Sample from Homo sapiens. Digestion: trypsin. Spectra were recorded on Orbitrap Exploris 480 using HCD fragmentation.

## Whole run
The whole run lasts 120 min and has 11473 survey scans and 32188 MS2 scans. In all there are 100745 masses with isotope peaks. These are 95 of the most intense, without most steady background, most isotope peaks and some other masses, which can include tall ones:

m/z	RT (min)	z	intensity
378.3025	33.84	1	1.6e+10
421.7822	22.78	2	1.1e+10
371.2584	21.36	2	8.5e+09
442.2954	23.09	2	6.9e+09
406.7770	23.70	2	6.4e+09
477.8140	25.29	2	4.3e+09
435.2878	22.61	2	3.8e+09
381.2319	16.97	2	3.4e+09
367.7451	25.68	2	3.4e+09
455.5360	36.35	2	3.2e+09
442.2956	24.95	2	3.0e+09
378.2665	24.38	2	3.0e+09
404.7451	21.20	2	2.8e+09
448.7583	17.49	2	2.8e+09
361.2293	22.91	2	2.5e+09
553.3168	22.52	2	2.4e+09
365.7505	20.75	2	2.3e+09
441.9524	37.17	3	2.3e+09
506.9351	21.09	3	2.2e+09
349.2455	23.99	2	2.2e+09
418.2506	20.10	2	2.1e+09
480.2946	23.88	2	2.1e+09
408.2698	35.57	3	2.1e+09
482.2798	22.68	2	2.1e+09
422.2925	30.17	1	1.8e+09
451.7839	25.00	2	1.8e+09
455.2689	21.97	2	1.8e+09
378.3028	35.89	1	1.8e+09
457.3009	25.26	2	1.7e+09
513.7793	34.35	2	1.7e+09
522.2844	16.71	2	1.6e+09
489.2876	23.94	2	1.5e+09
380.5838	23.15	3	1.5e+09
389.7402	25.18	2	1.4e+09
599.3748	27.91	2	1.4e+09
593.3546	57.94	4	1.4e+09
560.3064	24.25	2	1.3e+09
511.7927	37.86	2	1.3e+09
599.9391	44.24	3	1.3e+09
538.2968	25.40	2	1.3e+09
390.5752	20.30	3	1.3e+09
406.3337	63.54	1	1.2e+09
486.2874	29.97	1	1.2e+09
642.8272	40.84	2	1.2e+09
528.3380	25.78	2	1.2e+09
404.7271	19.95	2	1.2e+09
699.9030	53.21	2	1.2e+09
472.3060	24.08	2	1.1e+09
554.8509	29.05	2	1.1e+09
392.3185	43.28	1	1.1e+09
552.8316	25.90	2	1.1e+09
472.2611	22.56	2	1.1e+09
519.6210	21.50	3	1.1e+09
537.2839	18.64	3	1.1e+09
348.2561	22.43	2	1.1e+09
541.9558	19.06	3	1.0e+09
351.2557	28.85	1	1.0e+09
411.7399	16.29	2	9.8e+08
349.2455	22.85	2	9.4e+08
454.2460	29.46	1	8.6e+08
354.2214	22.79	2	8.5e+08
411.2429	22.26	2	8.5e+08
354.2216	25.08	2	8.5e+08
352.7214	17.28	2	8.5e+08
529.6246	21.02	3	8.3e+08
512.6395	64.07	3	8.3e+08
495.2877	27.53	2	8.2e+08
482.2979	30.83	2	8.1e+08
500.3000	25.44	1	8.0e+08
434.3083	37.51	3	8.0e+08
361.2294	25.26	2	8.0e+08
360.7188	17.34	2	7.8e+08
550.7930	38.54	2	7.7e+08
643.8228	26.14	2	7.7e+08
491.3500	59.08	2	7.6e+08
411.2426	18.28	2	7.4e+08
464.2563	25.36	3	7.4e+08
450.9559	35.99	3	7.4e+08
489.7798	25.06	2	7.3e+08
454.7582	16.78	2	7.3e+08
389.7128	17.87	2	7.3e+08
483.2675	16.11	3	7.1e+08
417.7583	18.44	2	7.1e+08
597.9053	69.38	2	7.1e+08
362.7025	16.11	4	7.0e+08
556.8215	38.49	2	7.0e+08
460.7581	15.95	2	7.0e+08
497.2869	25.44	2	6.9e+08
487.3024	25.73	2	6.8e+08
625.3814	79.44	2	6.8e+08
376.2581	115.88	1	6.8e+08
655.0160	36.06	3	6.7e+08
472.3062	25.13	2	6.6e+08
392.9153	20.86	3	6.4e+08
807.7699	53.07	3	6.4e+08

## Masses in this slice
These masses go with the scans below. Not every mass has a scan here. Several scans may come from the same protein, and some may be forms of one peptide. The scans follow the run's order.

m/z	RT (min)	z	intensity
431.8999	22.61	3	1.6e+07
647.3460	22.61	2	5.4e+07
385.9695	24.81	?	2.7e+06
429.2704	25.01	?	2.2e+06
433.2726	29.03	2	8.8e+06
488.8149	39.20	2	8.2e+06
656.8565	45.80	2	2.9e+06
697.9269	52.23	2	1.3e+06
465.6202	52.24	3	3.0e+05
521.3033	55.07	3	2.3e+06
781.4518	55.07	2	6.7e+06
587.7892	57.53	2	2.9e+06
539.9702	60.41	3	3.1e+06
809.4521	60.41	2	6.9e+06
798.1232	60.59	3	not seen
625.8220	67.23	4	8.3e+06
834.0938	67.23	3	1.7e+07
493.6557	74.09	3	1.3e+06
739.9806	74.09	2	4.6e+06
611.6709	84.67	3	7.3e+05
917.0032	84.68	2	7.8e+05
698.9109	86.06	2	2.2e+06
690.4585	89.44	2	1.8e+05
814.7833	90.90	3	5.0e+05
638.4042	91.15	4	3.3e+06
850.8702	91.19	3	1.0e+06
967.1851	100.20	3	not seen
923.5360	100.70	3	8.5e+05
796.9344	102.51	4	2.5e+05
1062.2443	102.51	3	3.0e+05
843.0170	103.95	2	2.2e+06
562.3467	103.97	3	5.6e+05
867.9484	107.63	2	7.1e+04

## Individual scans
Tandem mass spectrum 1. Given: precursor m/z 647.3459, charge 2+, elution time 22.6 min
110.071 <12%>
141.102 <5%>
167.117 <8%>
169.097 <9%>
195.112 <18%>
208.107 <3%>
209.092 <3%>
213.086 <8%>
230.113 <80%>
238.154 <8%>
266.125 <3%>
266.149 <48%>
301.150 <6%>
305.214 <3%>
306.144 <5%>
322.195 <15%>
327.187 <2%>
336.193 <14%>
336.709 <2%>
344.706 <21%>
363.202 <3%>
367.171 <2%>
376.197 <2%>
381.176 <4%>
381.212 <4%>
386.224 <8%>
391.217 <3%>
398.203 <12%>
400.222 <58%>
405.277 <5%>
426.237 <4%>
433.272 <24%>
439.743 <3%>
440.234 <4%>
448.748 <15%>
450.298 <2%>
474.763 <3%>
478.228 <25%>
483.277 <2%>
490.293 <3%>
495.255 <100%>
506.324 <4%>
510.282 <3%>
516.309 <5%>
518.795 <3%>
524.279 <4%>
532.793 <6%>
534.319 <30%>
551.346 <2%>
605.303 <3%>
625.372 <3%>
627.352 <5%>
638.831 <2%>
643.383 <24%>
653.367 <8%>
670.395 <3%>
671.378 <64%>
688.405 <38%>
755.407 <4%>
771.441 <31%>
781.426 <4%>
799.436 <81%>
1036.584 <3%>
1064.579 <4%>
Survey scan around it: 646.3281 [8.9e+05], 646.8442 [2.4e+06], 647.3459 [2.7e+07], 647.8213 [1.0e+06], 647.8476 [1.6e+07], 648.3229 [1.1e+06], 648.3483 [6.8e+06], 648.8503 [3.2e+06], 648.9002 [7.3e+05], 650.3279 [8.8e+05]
Assigned peaks: immonium H (110.071), internal-PA-28 (141.102), internal-PP-28 (167.117), internal-PA (169.097), internal-PP (195.112), y2-17 (213.086), y2 (230.113), internal-HQ (266.125), internal-PPA (266.149), y3 (301.150), tag ion (305.214), internal-PPAP (363.202), internal-THQ (367.171), y4-17 (381.176), b4-18^2+ (391.217), y4 (398.203), b4^2+ (400.222), a1 (405.277), b1 (433.272), b5-18^2+ (439.743), b5-17^2+ (440.234), b5^2+ (448.748), y5-17 (478.228), y5 (495.255), a2 (506.324), b2-18 (516.309), b7-17^2+ (524.279), b7^2+ (532.793), b2 (534.319), precursor-17^2+ (638.831), a3 (643.383), b3-18 (653.367), b3 (671.378), a4 (771.441), b4-18 (781.426), b4 (799.436), a7 (1036.584), b7 (1064.579)
Best candidate: (tmtpro)-QTHQPPAPN - confident

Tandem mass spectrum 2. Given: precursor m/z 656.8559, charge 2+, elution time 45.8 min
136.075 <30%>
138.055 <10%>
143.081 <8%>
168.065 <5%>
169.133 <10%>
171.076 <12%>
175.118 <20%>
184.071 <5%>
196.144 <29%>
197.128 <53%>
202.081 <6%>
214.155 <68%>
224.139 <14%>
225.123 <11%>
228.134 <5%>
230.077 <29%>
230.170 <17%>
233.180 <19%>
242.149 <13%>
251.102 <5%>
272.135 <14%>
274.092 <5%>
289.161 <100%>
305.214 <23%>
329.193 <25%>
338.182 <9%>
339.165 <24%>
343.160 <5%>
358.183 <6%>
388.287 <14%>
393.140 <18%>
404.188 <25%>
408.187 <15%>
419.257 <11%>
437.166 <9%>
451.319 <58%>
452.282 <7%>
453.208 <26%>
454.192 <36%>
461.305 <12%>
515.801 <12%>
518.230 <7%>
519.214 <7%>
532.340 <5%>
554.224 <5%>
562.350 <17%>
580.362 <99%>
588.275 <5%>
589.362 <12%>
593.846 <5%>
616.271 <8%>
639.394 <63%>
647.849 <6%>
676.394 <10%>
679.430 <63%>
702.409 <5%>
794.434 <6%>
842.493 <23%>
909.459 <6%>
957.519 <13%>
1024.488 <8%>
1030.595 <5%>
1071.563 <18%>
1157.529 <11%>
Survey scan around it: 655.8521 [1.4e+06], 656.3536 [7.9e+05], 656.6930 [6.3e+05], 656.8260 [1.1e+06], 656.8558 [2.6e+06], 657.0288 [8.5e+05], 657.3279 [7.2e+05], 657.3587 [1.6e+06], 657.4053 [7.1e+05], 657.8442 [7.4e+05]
Assigned peaks: immonium Y (136.075), internal-ND-28 (202.081), a2 (214.155), b2-18 (224.139), b2-17 (225.123), internal-IN (228.134), internal-ND (230.077), b2 (242.149), tag ion (305.214), b3-18 (338.182), b3-17 (339.165), internal-IND (343.160), internal-NDY (393.140), y1 (451.319), b4-18 (453.208), b4-17 (454.192), y2-18 (562.350), y2 (580.362), b5-18 (616.271), precursor-18^2+ (647.849), y3 (679.430), y4 (842.493), y5 (957.519), y6 (1071.563)
Best candidate: QINDYVEK(tmtpro) - confident

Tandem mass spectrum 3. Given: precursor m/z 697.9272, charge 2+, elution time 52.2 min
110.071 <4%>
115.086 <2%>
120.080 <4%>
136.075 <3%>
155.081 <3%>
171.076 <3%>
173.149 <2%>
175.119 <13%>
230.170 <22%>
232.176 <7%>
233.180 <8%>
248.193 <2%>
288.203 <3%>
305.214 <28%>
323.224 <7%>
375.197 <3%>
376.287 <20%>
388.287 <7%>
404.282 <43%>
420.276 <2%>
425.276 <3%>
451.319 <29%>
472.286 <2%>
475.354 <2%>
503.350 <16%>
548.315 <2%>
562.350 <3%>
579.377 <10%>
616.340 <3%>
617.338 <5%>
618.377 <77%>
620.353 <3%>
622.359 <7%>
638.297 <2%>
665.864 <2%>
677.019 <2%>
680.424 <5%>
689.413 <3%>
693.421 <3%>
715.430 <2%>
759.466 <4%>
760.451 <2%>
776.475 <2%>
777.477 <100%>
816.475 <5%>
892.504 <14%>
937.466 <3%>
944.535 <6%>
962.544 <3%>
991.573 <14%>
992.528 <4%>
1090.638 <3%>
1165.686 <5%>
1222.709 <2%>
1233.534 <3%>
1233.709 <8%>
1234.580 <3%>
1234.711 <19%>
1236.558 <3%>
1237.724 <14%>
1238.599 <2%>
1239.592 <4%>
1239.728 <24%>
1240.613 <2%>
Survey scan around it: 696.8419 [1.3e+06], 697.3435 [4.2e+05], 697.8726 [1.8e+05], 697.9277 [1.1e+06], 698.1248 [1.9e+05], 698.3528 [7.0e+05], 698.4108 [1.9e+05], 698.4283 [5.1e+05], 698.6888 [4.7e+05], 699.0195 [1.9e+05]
Assigned peaks: tag ion (305.214), a1 (376.287), b1 (404.282), y1 (451.319), a2 (475.354), b2 (503.350), y2-17 (562.350), y2 (579.377), b3 (618.377), y3 (680.424), precursor-17^2+ (689.413), b4 (715.430), y4-18 (759.466), y4-17 (760.451), y4 (777.477), b5 (816.475), y5 (892.504), b6 (944.535), y6 (991.573)
Best candidate: (tmtpro)-VVN(deam)PTQK(tmtpro) - confident

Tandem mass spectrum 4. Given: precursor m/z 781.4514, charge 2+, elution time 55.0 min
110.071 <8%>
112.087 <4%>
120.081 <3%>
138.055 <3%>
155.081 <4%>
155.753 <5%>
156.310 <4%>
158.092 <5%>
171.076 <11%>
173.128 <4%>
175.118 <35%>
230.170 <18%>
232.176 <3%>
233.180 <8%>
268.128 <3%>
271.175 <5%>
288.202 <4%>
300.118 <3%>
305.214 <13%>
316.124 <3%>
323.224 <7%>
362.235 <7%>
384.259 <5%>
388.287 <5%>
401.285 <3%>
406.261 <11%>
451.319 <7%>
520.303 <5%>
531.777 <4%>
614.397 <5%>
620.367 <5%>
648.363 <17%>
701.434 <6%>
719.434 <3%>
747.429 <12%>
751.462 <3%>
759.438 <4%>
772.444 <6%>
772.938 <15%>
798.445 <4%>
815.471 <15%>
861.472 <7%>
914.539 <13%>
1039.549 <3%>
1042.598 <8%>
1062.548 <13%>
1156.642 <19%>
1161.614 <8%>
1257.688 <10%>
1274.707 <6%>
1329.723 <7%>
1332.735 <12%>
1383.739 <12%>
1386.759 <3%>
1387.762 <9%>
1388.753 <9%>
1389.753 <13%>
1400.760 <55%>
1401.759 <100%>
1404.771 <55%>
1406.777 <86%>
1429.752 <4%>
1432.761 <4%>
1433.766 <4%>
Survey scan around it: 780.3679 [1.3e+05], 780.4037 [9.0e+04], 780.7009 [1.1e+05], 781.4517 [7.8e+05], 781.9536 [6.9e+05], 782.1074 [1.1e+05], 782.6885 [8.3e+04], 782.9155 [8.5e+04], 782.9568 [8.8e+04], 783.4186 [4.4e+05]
Assigned peaks: immonium R-17 (112.087), y1-17 (158.092), y1 (175.118), y2-17 (271.175), y2 (288.202), tag ion (305.214), internal-NSGG (316.124), y3-17 (384.259), y3 (401.285), b1 (406.261), b2 (520.303), y6 (614.397), a3 (620.367), b3 (648.363), y7 (701.434), a4 (719.434), b4 (747.429), precursor-18^2+ (772.444), precursor-17^2+ (772.938), y8-17 (798.445), y8 (815.471), b5 (861.472), y9 (914.539), y10 (1042.598), b8 (1062.548), y11 (1156.642), b9 (1161.614), b10 (1274.707)
Best candidate: (tmtpro)-TNQVNSGGVLLR - confident

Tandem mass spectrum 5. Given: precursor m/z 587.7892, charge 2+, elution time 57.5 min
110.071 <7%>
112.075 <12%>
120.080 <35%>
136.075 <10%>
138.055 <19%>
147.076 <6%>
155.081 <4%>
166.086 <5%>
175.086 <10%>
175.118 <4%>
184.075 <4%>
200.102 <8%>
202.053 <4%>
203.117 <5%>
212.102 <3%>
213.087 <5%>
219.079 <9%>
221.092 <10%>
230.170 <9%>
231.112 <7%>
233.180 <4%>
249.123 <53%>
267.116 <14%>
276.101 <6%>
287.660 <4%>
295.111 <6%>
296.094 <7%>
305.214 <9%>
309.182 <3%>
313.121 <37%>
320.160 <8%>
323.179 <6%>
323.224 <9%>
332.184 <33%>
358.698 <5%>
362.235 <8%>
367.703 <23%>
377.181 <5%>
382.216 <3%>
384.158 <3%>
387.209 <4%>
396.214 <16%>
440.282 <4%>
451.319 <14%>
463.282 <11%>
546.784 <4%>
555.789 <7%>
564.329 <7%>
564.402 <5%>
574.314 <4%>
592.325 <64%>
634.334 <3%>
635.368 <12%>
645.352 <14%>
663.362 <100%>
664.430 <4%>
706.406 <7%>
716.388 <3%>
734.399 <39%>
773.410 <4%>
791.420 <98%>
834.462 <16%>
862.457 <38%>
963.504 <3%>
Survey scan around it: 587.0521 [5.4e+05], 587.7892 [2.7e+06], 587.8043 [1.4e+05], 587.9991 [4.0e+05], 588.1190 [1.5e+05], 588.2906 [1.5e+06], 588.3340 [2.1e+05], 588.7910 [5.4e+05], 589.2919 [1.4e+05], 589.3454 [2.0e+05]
Assigned peaks: immonium F (120.080), y1 (166.086), internal-AAG (200.102), internal-AM(ox) (219.079), y2-64 (249.123), internal-GAM(ox) (276.101), y2-18 (295.111), tag ion (305.214), y2 (313.121), y3-64 (320.160), b1 (362.235), y4-64 (377.181), y3 (384.158), b2 (463.282), precursor-64^2+ (555.789), a3 (564.329), b3-18 (574.314), b3 (592.325), a4 (635.368), b4-18 (645.352), b4 (663.362), a5 (706.406), b5-18 (716.388), b5 (734.399), b6-18 (773.410), b6 (791.420), a7 (834.462), b7 (862.457)
Best candidate: (tmtpro)-GTEAAGAM(ox)F - confident

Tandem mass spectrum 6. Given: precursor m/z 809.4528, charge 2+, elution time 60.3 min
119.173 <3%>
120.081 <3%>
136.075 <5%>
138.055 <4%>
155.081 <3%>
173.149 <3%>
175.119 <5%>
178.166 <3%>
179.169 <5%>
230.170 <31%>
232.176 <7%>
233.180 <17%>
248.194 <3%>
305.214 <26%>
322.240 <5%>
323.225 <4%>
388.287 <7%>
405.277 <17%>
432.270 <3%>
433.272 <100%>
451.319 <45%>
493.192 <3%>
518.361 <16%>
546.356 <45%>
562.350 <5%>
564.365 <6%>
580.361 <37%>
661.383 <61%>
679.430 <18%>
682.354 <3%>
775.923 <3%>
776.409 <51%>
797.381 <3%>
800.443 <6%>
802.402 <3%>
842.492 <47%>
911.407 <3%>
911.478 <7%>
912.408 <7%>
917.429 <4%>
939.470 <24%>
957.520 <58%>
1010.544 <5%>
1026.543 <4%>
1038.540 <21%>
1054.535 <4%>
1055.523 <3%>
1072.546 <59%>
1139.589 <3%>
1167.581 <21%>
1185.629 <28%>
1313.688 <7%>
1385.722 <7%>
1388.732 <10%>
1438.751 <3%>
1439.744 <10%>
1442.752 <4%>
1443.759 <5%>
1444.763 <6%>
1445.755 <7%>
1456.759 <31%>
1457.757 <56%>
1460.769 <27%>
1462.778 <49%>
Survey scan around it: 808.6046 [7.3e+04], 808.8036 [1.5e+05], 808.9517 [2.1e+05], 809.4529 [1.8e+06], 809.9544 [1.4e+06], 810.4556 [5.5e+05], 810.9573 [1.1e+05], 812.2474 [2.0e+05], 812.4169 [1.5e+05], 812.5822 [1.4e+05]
Compared with scan 2, this peptide measures about 305.19 Da heavier. Shared peaks include scan 2's y1, y2, y3, y4 and y5.
Assigned peaks: immonium Y (136.075), tag ion (305.214), a1 (405.277), b1 (433.272), y1 (451.319), internal-N(deam)DYV (493.192), a2 (518.361), b2 (546.356), y2-18 (562.350), y2 (580.361), b3 (661.383), y3 (679.430), b4 (776.409), precursor-18^2+ (800.443), y4 (842.492), a5 (911.478), b5 (939.470), y5 (957.520), a6 (1010.544), b6 (1038.540), y6-18 (1054.535), y6-17 (1055.523), y6 (1072.546), a7 (1139.589), b7 (1167.581), y7 (1185.629)
Best candidate: (tmtpro)-QIN(deam)DYVEK(tmtpro) - confident

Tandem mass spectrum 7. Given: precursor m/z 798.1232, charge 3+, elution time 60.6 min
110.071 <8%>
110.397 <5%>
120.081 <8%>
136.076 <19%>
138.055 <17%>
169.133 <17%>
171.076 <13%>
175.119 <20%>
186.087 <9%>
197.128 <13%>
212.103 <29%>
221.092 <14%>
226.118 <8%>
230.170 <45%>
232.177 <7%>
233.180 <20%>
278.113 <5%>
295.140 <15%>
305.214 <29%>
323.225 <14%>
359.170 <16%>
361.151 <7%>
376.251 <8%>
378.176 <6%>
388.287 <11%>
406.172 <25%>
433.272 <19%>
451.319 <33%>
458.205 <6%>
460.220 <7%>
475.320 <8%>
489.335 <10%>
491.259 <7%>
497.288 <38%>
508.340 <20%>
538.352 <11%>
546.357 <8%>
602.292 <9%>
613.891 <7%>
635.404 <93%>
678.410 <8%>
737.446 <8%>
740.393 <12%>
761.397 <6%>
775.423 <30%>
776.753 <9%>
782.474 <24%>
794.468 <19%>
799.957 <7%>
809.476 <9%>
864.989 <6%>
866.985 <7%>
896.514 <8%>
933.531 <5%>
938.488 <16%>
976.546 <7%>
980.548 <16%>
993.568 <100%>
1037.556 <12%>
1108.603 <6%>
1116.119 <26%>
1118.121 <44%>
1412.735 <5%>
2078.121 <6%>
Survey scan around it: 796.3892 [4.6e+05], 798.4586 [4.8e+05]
Against scan 6, this peptide measures about 774.46 Da heavier. Recurring here: scan 6's b1, b2 and y1.
Assigned peaks: immonium Y (136.076), tag ion (305.214), b1 (433.272), y1 (451.319), y2 (508.340), b2 (546.357), y6^2+ (613.891), y7^2+ (678.410), y4 (737.446), b4 (775.423), y5 (794.468), b8^2+ (799.957), y9^2+ (809.476), y10^2+ (866.985), b5 (938.488), y12^2+ (980.548), b6 (1037.556)
Best candidate: (tmtpro)-QINDYVEK(tmtpro)GTQGK(tmtpro) - confident

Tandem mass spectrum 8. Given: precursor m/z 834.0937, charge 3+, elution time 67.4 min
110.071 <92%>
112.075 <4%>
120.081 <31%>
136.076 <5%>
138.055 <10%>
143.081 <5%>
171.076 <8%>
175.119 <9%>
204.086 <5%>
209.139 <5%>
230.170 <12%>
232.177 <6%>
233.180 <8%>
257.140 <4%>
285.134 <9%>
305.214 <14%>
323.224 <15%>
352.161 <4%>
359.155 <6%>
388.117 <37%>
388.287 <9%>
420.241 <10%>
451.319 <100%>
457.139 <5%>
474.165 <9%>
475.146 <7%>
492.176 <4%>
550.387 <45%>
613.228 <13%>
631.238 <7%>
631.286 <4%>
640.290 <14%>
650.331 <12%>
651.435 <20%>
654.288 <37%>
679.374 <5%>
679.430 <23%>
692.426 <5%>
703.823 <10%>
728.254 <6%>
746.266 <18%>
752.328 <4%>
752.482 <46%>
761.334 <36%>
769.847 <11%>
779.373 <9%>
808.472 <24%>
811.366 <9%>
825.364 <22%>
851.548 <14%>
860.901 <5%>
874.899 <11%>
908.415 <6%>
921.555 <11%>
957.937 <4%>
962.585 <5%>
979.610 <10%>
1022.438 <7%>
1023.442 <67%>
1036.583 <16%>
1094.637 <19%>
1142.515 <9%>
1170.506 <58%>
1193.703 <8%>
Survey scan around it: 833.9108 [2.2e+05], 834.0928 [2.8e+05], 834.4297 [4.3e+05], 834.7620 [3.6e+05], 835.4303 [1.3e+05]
Assigned peaks: immonium H (110.071), immonium F (120.081), internal-FH-28 (257.140), internal-FH (285.134), tag ion (305.214), internal-HVD (352.161), b1 (420.241), y1 (451.319), y2 (550.387), b3 (650.331), y3 (651.435), b8^2+ (654.288), b9^2+ (703.823), b10-18^2+ (752.328), y4 (752.482), b10^2+ (761.334), b4 (779.373), b11^2+ (825.364), y5 (851.548), b12^2+ (874.899), b5 (908.415), y6-17 (962.585), y6 (979.610), b6 (1023.442), y7 (1094.637), a7 (1142.515), b7 (1170.506), y8 (1193.703)
Best candidate: (tmtpro)-DTEEEDFHVDQVTTVK(tmtpro) - confident

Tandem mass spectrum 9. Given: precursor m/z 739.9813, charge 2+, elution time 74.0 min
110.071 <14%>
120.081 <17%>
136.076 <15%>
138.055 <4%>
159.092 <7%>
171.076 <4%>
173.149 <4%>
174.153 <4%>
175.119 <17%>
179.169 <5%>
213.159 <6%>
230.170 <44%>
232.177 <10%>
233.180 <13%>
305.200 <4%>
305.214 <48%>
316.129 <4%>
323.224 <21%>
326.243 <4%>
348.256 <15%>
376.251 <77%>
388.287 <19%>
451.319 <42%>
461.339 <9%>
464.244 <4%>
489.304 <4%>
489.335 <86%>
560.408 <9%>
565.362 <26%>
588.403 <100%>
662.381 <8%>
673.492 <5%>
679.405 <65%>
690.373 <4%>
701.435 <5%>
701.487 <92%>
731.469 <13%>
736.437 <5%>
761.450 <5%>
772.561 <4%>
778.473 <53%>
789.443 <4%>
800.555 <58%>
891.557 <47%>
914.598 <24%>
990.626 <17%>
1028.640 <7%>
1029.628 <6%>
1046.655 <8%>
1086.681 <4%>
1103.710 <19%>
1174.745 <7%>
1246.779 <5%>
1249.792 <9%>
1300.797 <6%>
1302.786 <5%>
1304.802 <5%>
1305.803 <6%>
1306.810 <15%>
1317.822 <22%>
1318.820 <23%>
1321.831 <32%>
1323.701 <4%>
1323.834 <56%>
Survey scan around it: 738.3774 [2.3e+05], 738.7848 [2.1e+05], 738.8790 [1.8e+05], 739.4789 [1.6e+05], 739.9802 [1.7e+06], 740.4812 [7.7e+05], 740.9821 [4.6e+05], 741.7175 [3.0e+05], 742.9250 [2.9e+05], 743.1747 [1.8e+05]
Assigned peaks: internal-LV (213.159), tag ion (305.214), internal-LVL (326.243), a1 (348.256), b1 (376.251), y1 (451.319), a2 (461.339), b2 (489.335), a3 (560.408), y2 (565.362), b3 (588.403), y3-17 (662.381), a4 (673.492), y3 (679.405), b4 (701.487), precursor-17^2+ (731.469), y4-17 (761.450), a5 (772.561), y4 (778.473), b5 (800.555), y5 (891.557), b6 (914.598), y6 (990.626), b7 (1028.640), y7-17 (1086.681), y7 (1103.710)
Best candidate: (tmtpro)-ALVLVNNK(tmtpro) - confident

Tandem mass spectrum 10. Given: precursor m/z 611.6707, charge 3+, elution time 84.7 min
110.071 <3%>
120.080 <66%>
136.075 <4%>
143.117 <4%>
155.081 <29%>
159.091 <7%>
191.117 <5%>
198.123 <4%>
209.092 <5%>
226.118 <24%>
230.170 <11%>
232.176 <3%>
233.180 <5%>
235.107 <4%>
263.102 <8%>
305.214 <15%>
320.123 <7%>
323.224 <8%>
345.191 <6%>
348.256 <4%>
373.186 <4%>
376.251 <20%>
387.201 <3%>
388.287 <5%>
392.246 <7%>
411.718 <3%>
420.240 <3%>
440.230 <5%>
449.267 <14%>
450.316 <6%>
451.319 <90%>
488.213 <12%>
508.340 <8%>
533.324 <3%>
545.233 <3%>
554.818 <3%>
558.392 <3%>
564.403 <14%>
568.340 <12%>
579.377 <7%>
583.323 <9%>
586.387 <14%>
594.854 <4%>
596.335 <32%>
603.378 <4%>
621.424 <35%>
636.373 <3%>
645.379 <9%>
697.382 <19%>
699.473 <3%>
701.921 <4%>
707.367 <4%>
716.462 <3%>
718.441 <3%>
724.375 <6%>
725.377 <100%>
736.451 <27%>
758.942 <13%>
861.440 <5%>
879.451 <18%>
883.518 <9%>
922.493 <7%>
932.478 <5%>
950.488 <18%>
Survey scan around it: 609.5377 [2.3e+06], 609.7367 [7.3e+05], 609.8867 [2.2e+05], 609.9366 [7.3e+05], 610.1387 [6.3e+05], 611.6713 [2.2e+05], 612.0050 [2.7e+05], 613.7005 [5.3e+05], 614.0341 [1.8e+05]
Assigned peaks: immonium F (120.080), internal-PG (155.081), internal-PGA (226.118), internal-FD-28 (235.107), internal-FD (263.102), tag ion (305.214), internal-FDG (320.123), internal-PGAF (373.186), b1 (392.246), b2 (449.267), y1 (451.319), internal-PGAFD (488.213), internal-PGAFDG (545.233), y8^2+ (554.818), y2 (564.403), a3 (568.340), b3 (596.335), y3 (621.424), a4 (697.382), b4-18 (707.367), y4-18 (718.441), b4 (725.377), y4 (736.451), b6-18 (861.440), b6 (879.451), y5 (883.518), a7 (922.493), b7-18 (932.478), b7 (950.488)
Best candidate: (tmtpro)-SGFEPGAFDGLK(tmtpro) - confident

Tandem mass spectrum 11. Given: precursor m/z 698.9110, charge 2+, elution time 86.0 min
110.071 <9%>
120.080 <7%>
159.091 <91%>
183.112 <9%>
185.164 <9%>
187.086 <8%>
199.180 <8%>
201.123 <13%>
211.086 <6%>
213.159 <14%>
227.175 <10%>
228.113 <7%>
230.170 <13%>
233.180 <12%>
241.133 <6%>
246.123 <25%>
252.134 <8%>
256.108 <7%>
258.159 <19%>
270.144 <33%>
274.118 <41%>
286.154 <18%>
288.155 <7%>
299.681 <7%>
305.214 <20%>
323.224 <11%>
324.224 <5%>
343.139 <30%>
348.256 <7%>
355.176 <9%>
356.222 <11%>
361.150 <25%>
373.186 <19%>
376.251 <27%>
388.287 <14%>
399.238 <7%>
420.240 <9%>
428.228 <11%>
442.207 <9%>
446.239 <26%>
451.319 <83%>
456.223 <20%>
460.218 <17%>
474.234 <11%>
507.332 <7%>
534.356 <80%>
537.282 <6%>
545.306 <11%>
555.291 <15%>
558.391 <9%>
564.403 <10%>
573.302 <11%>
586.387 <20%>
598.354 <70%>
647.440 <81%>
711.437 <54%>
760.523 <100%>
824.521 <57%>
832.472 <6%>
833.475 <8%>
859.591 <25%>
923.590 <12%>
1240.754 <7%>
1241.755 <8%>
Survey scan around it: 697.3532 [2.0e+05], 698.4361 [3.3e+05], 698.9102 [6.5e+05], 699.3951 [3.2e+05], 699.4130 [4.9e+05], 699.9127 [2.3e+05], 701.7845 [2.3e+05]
Assigned peaks: immonium W (159.091), b2-18 (183.112), b2 (201.123), b3-18 (270.144), b3 (288.155), tag ion (305.214), internal-SSW-18 (343.139), internal-SWV-18 (355.176), internal-SSW (361.150), internal-SWV (373.186), internal-WVL (399.238), a4 (446.239), y1 (451.319), b4-18 (456.223), internal-SSWV (460.218), b4 (474.234), y2-64 (534.356), a5 (545.306), b5-18 (555.291), b5 (573.302), y2 (598.354), y3-64 (647.440), y3 (711.437), y4-64 (760.523), y4 (824.521), y5-64 (859.591), y5 (923.590)
Best candidate: LSSWVLLM(ox)K(tmtpro) - confident

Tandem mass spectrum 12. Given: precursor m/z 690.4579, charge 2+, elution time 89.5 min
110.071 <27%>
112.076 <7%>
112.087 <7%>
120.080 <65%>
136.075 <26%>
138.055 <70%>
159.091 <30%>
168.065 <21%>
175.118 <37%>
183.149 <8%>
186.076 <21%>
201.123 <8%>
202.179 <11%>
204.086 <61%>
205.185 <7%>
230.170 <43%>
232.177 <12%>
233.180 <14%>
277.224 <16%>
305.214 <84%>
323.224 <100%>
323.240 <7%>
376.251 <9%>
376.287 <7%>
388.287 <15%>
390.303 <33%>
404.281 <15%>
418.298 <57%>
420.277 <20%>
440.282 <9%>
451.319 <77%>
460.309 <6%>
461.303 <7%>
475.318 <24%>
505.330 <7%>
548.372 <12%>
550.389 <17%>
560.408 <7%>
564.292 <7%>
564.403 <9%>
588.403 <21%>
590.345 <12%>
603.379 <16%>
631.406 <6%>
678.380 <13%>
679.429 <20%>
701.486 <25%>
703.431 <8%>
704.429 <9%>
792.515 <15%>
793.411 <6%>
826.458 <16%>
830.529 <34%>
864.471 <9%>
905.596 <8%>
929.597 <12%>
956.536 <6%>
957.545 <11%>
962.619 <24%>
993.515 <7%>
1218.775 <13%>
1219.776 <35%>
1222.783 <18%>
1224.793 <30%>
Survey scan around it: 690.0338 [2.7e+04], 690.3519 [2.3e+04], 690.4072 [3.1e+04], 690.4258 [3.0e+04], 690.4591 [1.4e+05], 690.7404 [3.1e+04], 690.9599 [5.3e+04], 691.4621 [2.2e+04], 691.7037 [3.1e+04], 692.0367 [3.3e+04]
Assigned peaks: tag ion (305.214), a1 (390.303), b1 (418.298), y1 (451.319), b2 (475.318), y2 (550.389), a3 (560.408), b3 (588.403), y3 (679.429), b4 (701.486), y4 (792.515), b5 (830.529), y5 (905.596), b6 (929.597), y6 (962.619)
Best candidate: (tmtpro)-LGLLEVK(tmtpro) - confident

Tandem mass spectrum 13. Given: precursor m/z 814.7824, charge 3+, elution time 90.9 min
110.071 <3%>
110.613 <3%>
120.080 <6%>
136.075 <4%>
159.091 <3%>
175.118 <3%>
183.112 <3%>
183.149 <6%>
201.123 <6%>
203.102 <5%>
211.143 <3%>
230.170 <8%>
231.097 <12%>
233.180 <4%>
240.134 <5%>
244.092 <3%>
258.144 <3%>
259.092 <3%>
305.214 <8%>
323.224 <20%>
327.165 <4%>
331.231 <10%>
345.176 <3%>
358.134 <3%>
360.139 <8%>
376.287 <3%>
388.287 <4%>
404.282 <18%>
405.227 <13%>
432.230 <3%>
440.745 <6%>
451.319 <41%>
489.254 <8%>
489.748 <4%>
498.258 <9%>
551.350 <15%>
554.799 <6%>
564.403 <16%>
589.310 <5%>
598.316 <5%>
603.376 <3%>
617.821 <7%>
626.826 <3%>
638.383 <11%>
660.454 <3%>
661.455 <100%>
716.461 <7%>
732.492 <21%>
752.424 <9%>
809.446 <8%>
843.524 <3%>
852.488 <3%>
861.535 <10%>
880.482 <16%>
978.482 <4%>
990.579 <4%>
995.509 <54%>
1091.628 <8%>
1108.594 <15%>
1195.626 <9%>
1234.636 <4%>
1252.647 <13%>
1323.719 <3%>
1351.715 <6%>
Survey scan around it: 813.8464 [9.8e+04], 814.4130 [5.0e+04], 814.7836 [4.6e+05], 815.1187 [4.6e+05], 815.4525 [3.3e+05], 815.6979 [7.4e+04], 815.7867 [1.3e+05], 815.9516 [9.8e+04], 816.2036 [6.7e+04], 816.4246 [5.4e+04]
Assigned peaks: immonium F (120.080), internal-LS-18 (183.112), internal-PL-28 (183.149), internal-LS (201.123), internal-TE-28 (203.102), internal-PL (211.143), internal-TE (231.097), internal-LSG-18 (240.134), internal-GAD (244.092), internal-LSG (258.144), internal-EE (259.092), tag ion (305.214), y3^2+ (331.231), internal-SGVT (345.176), internal-NGAD (358.134), internal-TEE (360.139), a1 (376.287), b1 (404.282), y1 (451.319), b2 (551.350), y2 (564.403), b3 (638.383), y3 (661.455), y4 (732.492), b4 (752.424), b5 (809.446), y5-18 (843.524), a6 (852.488), y5 (861.535), b6 (880.482), b7-17 (978.482), y6 (990.579), b7 (995.509), y7 (1091.628), b8 (1108.594), b9 (1195.626), b10-18 (1234.636), b10 (1252.647), a11 (1323.719), b11 (1351.715)
Best candidate: (tmtpro)-VFSNGADLSGVTEEAPLK(tmtpro) - confident

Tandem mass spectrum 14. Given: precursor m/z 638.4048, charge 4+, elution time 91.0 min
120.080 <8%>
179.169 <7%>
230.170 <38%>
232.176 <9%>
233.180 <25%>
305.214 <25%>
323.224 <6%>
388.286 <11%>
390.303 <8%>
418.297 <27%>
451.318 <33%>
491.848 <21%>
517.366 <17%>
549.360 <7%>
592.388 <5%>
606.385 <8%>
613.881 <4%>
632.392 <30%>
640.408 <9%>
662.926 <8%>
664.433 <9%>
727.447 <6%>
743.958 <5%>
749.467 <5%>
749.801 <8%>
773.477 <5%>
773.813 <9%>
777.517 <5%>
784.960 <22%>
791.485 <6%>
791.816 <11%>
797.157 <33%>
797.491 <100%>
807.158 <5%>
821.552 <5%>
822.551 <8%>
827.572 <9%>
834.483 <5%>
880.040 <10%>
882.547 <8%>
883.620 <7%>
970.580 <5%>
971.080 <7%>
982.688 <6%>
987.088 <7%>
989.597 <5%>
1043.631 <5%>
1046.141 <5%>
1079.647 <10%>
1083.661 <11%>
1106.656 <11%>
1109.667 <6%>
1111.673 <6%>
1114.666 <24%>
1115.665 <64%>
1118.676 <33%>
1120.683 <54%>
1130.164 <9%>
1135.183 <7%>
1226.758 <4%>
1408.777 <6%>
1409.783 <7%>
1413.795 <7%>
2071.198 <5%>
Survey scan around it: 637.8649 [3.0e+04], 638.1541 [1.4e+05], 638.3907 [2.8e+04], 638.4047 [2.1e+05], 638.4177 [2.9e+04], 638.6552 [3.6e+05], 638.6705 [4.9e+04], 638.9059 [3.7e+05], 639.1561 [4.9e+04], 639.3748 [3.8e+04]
Assigned peaks: immonium F (120.080), tag ion (305.214), a1 (390.303), b1 (418.297), y1 (451.318), y3^2+ (491.848), b2 (517.366), y4^2+ (549.360), b5^2+ (606.385), y5^2+ (613.881), b3 (632.392), y8^3+ (640.408), b6^2+ (662.926), b7^2+ (727.447), y7^2+ (743.958), b8^2+ (784.960), y2 (883.620), y3 (982.688), y5 (1226.758)
Best candidate: (tmtpro)-LVDK(tmtpro)FLEDVK(tmtpro)K(tmtpro) - confident

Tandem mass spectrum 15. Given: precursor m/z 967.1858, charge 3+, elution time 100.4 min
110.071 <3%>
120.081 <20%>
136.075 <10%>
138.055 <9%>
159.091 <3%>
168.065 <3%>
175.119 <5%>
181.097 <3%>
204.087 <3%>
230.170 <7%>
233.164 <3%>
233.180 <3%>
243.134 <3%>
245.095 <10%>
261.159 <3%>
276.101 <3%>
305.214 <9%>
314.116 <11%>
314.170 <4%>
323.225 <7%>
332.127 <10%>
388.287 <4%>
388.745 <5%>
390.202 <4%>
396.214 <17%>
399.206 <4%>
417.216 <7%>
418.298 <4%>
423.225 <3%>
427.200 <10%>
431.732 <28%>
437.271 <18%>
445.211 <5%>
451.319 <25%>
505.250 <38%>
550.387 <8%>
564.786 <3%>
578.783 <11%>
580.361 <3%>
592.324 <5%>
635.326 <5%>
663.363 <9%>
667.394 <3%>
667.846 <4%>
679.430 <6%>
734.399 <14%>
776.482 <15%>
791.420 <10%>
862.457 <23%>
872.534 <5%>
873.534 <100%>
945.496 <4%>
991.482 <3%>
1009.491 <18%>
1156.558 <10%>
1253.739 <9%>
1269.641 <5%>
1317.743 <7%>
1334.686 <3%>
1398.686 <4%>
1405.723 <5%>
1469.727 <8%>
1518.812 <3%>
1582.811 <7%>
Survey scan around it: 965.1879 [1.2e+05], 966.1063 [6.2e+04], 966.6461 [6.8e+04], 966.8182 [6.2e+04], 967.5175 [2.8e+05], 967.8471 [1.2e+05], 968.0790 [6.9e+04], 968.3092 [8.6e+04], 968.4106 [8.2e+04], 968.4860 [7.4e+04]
Compared with scan 5, this peptide measures about 1724.97 Da heavier. Recurring here: scan 5's b3, b4, b5, b6 and b7.
Assigned peaks: immonium F (120.081), internal-FL-28 (233.164), internal-LE (243.134), internal-PM(ox) (245.095), internal-FL (261.159), internal-GAM(ox) (276.101), tag ion (305.214), internal-PM(ox)S-18 (314.116), internal-LEA (314.170), internal-PM(ox)S (332.127), y4^2+ (388.745), internal-FLE (390.202), internal-PPEV (423.225), y5^2+ (437.271), internal-IPM(ox)S (445.211), y1 (451.319), y2 (550.387), b3 (592.324), b4 (663.363), y3 (679.430), b5 (734.399), y4 (776.482), b6 (791.420), b7 (862.457), y5 (873.534), b8-64 (945.496), b8-18 (991.482), b8 (1009.491), b9 (1156.558), y9-64 (1253.739), b10 (1269.641), y9 (1317.743), b11-64 (1334.686), b11 (1398.686), b12-64 (1405.723), b12 (1469.727), b13-64 (1518.812), b13 (1582.811)
Best candidate: (tmtpro)-GTEAAGAM(ox)FLEAIPM(ox)SIPPEVK(tmtpro) - confident

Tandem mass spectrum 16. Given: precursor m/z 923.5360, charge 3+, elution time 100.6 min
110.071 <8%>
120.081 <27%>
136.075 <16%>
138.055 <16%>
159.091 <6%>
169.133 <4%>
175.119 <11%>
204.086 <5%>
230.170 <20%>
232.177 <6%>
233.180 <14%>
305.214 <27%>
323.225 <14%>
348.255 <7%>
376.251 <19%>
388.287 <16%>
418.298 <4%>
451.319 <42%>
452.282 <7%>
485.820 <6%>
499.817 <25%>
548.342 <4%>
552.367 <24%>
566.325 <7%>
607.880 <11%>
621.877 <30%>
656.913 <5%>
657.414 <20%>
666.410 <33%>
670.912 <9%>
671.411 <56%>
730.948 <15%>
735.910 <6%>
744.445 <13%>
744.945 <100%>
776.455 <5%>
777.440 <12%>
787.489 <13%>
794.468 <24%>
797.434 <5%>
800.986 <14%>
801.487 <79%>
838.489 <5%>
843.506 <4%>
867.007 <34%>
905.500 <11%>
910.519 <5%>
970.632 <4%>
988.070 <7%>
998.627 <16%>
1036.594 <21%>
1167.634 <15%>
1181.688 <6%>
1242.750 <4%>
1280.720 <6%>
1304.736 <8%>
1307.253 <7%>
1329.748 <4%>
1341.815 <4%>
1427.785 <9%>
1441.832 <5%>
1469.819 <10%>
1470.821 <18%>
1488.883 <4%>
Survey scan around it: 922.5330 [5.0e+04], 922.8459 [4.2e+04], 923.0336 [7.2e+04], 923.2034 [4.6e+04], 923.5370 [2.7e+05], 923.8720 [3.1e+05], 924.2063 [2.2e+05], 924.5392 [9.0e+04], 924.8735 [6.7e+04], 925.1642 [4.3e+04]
Assigned peaks: immonium F (120.081), tag ion (305.214), y1 (451.319), b1 (452.282), b3^2+ (499.817), b4^2+ (548.342), y2 (552.367), b2 (566.325), b5^2+ (621.877), y3 (666.410), b6^2+ (671.411), b7^2+ (744.945), y4-18 (776.455), y4-17 (777.440), y4 (794.468), b8^2+ (801.487), b9^2+ (867.007), y5-18 (905.500), a3 (970.632), b11^2+ (988.070), b3 (998.627), y6 (1036.594), y7 (1167.634), b5 (1242.750), y8 (1280.720), b6 (1341.815), y9 (1427.785), b7 (1488.883)
Best candidate: (tmtpro)-FNK(tmtpro)PFVFLMIEQNTK(tmtpro) - confident

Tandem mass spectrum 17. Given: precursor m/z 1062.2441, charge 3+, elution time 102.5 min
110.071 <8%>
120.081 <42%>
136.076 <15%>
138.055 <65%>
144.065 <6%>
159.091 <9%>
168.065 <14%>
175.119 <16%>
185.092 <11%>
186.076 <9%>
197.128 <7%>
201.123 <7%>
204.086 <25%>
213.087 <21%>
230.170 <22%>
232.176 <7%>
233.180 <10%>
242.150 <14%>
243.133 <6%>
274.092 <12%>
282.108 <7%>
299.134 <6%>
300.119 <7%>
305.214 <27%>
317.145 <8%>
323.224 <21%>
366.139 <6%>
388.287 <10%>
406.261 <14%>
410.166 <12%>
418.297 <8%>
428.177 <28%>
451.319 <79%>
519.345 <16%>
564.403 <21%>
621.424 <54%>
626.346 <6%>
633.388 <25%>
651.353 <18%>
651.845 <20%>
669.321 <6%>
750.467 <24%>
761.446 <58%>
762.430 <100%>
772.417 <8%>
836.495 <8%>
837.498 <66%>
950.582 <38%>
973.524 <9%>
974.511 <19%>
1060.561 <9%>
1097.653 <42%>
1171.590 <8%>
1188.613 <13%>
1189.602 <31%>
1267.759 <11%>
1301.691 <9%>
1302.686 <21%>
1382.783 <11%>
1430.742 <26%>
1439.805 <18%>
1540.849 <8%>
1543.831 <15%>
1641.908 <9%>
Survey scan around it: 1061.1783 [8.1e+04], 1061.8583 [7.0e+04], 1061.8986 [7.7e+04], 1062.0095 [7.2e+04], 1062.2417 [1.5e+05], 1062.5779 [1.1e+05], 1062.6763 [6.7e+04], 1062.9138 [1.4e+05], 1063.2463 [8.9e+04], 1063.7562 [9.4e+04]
Assigned peaks: immonium F (120.081), internal-PD-28 (185.092), internal-LS (201.123), internal-PD (213.087), internal-LQ (242.150), internal-Q(deam)L (243.133), internal-PDS-18 (282.108), internal-PDS (300.119), tag ion (305.214), b1 (406.261), internal-QPDS (428.177), y1 (451.319), b2 (519.345), y2 (564.403), y3 (621.424), b3 (633.388), y4 (750.467), b4 (761.446), y5 (837.498), y6 (950.582), b6 (973.524), b7 (1060.561), y7 (1097.653), b8-18 (1171.590), b8 (1189.602), y9 (1267.759), b9 (1302.686), y10 (1382.783), b10 (1430.742), y11 (1439.805), y12 (1540.849), b11 (1543.831), y13 (1641.908)
Best candidate: (tmtpro)-TLNQPDSQ(deam)LQLTTGN(deam)GLFLSEGLK(tmtpro) - fairly confident; or (tmtpro)-TLNQ(deam)PDSQLQLTTGN(deam)GLFLSEGLK(tmtpro) - doubtful
Positional isomers that this scan does not fully resolve.

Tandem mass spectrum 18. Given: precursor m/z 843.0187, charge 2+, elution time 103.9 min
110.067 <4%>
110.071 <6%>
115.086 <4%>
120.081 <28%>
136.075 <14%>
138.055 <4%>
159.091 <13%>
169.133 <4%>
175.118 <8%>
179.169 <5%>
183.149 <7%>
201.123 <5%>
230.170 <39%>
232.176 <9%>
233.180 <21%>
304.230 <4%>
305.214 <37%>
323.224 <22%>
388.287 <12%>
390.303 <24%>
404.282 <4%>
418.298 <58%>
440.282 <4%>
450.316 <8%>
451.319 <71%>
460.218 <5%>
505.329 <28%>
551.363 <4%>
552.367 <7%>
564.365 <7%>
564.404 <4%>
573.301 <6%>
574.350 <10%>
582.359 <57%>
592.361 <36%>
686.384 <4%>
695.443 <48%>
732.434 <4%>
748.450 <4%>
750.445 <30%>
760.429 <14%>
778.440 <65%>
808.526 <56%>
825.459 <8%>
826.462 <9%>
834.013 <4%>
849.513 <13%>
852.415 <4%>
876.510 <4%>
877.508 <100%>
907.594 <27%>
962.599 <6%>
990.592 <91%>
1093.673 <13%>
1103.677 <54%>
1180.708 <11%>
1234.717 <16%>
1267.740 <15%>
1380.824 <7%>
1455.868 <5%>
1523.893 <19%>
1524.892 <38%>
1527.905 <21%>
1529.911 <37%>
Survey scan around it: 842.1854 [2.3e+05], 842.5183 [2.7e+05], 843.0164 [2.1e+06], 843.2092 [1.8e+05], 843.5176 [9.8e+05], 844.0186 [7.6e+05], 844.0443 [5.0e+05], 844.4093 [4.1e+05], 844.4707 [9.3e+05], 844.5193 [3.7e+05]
Assigned peaks: immonium W (159.091), tag ion (305.214), a1 (390.303), b1 (418.298), y1 (451.319), internal-SSWV (460.218), b2 (505.329), a3 (564.365), b3-18 (574.350), y2 (582.359), b3 (592.361), y3 (695.443), a4 (750.445), b4-18 (760.429), b4 (778.440), y4 (808.526), precursor-18^2+ (834.013), a5 (849.513), b5 (877.508), y5 (907.594), a6 (962.599), b6 (990.592), y6 (1093.673), b7 (1103.677), y7 (1180.708), b8 (1234.717), y8 (1267.740)
Best candidate: (tmtpro)-LSSWVLLMK(tmtpro) - confident

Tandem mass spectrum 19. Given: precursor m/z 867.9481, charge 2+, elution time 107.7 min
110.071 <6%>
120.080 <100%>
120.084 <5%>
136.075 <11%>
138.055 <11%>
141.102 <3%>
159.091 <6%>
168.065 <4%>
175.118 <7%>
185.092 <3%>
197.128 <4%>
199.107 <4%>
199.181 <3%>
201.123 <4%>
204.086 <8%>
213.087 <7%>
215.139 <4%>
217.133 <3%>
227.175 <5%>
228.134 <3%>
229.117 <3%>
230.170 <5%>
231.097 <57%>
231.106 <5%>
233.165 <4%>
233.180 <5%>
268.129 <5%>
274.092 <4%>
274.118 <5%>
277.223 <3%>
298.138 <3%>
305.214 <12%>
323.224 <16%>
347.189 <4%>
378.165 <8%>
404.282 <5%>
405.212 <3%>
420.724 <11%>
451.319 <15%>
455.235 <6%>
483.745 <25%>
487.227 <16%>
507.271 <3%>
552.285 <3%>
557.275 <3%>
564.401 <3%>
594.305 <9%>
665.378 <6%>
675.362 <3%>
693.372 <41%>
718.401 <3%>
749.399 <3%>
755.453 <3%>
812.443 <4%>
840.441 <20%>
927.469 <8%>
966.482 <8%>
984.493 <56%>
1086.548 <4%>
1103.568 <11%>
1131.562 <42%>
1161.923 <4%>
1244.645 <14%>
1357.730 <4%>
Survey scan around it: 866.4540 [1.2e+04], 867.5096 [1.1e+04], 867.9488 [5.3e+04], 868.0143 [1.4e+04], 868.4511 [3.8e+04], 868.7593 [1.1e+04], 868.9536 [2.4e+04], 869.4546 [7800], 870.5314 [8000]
Assigned peaks: immonium F (120.080), internal-LL-28 (199.181), y2-18 (213.087), internal-LL (227.175), y2 (231.097), tag ion (305.214), y3 (378.165), internal-SGFL (405.212), b2 (507.271), b3 (594.305), a4 (665.378), b4-18 (675.362), b4 (693.372), a5 (812.443), b5 (840.441), b6 (927.469), b7-18 (966.482), b7 (984.493), a8 (1103.568), b8 (1131.562), b9 (1244.645), b10 (1357.730)
Best candidate: (tmtpro)-SDSVFSGFLLFPD - confident

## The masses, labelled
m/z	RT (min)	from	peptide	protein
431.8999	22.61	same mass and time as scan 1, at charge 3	(tmtpro)-QTHQPPAPN	C1QC
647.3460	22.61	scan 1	(tmtpro)-QTHQPPAPN	C1QC
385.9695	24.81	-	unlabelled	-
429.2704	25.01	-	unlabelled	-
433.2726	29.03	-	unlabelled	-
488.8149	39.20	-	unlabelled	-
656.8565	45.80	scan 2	QINDYVEK(tmtpro)	SERPINA1
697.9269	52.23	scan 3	(tmtpro)-VVN(deam)PTQK(tmtpro)	SERPINA1 (or a close relative)
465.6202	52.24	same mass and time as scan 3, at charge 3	(tmtpro)-VVN(deam)PTQK(tmtpro)	SERPINA1 (or a close relative)
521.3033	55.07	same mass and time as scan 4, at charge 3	(tmtpro)-TNQVNSGGVLLR	C1QC
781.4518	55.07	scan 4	(tmtpro)-TNQVNSGGVLLR	C1QC
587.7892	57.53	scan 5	(tmtpro)-GTEAAGAM(ox)F	SERPINA1
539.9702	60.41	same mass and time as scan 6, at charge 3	(tmtpro)-QIN(deam)DYVEK(tmtpro)	SERPINA1
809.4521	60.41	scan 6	(tmtpro)-QIN(deam)DYVEK(tmtpro)	SERPINA1
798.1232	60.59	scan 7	(tmtpro)-QINDYVEK(tmtpro)GTQGK(tmtpro)	SERPINA1
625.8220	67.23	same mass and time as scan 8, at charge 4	(tmtpro)-DTEEEDFHVDQVTTVK(tmtpro)	SERPINA1
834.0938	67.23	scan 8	(tmtpro)-DTEEEDFHVDQVTTVK(tmtpro)	SERPINA1
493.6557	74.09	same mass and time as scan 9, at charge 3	(tmtpro)-ALVLVNNK(tmtpro)	BGN
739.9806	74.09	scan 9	(tmtpro)-ALVLVNNK(tmtpro)	BGN
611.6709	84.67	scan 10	(tmtpro)-SGFEPGAFDGLK(tmtpro)	BGN
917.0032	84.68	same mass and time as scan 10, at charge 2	(tmtpro)-SGFEPGAFDGLK(tmtpro)	BGN
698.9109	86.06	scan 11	LSSWVLLM(ox)K(tmtpro)	SERPINA1
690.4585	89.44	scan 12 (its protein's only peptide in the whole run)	(tmtpro)-LGLLEVK(tmtpro)	TBXAS1 (rests on one peptide)
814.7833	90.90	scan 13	(tmtpro)-VFSNGADLSGVTEEAPLK(tmtpro)	SERPINA1
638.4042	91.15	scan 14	(tmtpro)-LVDK(tmtpro)FLEDVK(tmtpro)K(tmtpro)	SERPINA1
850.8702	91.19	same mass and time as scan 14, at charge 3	(tmtpro)-LVDK(tmtpro)FLEDVK(tmtpro)K(tmtpro)	SERPINA1
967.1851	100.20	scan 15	(tmtpro)-GTEAAGAM(ox)FLEAIPM(ox)SIPPEVK(tmtpro)	SERPINA1
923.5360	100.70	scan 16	(tmtpro)-FNK(tmtpro)PFVFLMIEQNTK(tmtpro)	SERPINA1
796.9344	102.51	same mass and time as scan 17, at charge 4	(tmtpro)-TLNQPDSQ(deam)LQLTTGN(deam)GLFLSEGLK(tmtpro) (site uncertain)	SERPINA1
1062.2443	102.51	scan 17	(tmtpro)-TLNQPDSQ(deam)LQLTTGN(deam)GLFLSEGLK(tmtpro) (site uncertain)	SERPINA1
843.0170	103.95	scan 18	(tmtpro)-LSSWVLLMK(tmtpro)	SERPINA1
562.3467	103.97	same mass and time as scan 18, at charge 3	(tmtpro)-LSSWVLLMK(tmtpro)	SERPINA1
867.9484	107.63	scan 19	(tmtpro)-SDSVFSGFLLFPD	C1QC

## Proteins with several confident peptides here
- Scans 1, 4 and 19: 3 peptides of Complement C1q subcomponent subunit C (C1QC, P02747). These scans cover residues 127-135, 199-210 and 233-245 of its 245 residues.
- Scans 2, 3, 5, 6, 7, 8, 11, 13, 14, 15, 16, 17 and 18: 11 peptides of Alpha-1-antitrypsin (SERPINA1, P01009). These scans cover residues 126-160, 180-192, 226-241, 259-267, 335-352, 368-404 and 412-418 of its 418 residues. 1 of the peptides could also come from a close relative.
- Scans 9 and 10: 2 peptides of Biglycan (BGN, P21810). These scans cover residues 118-125 and 198-209 of its 368 residues.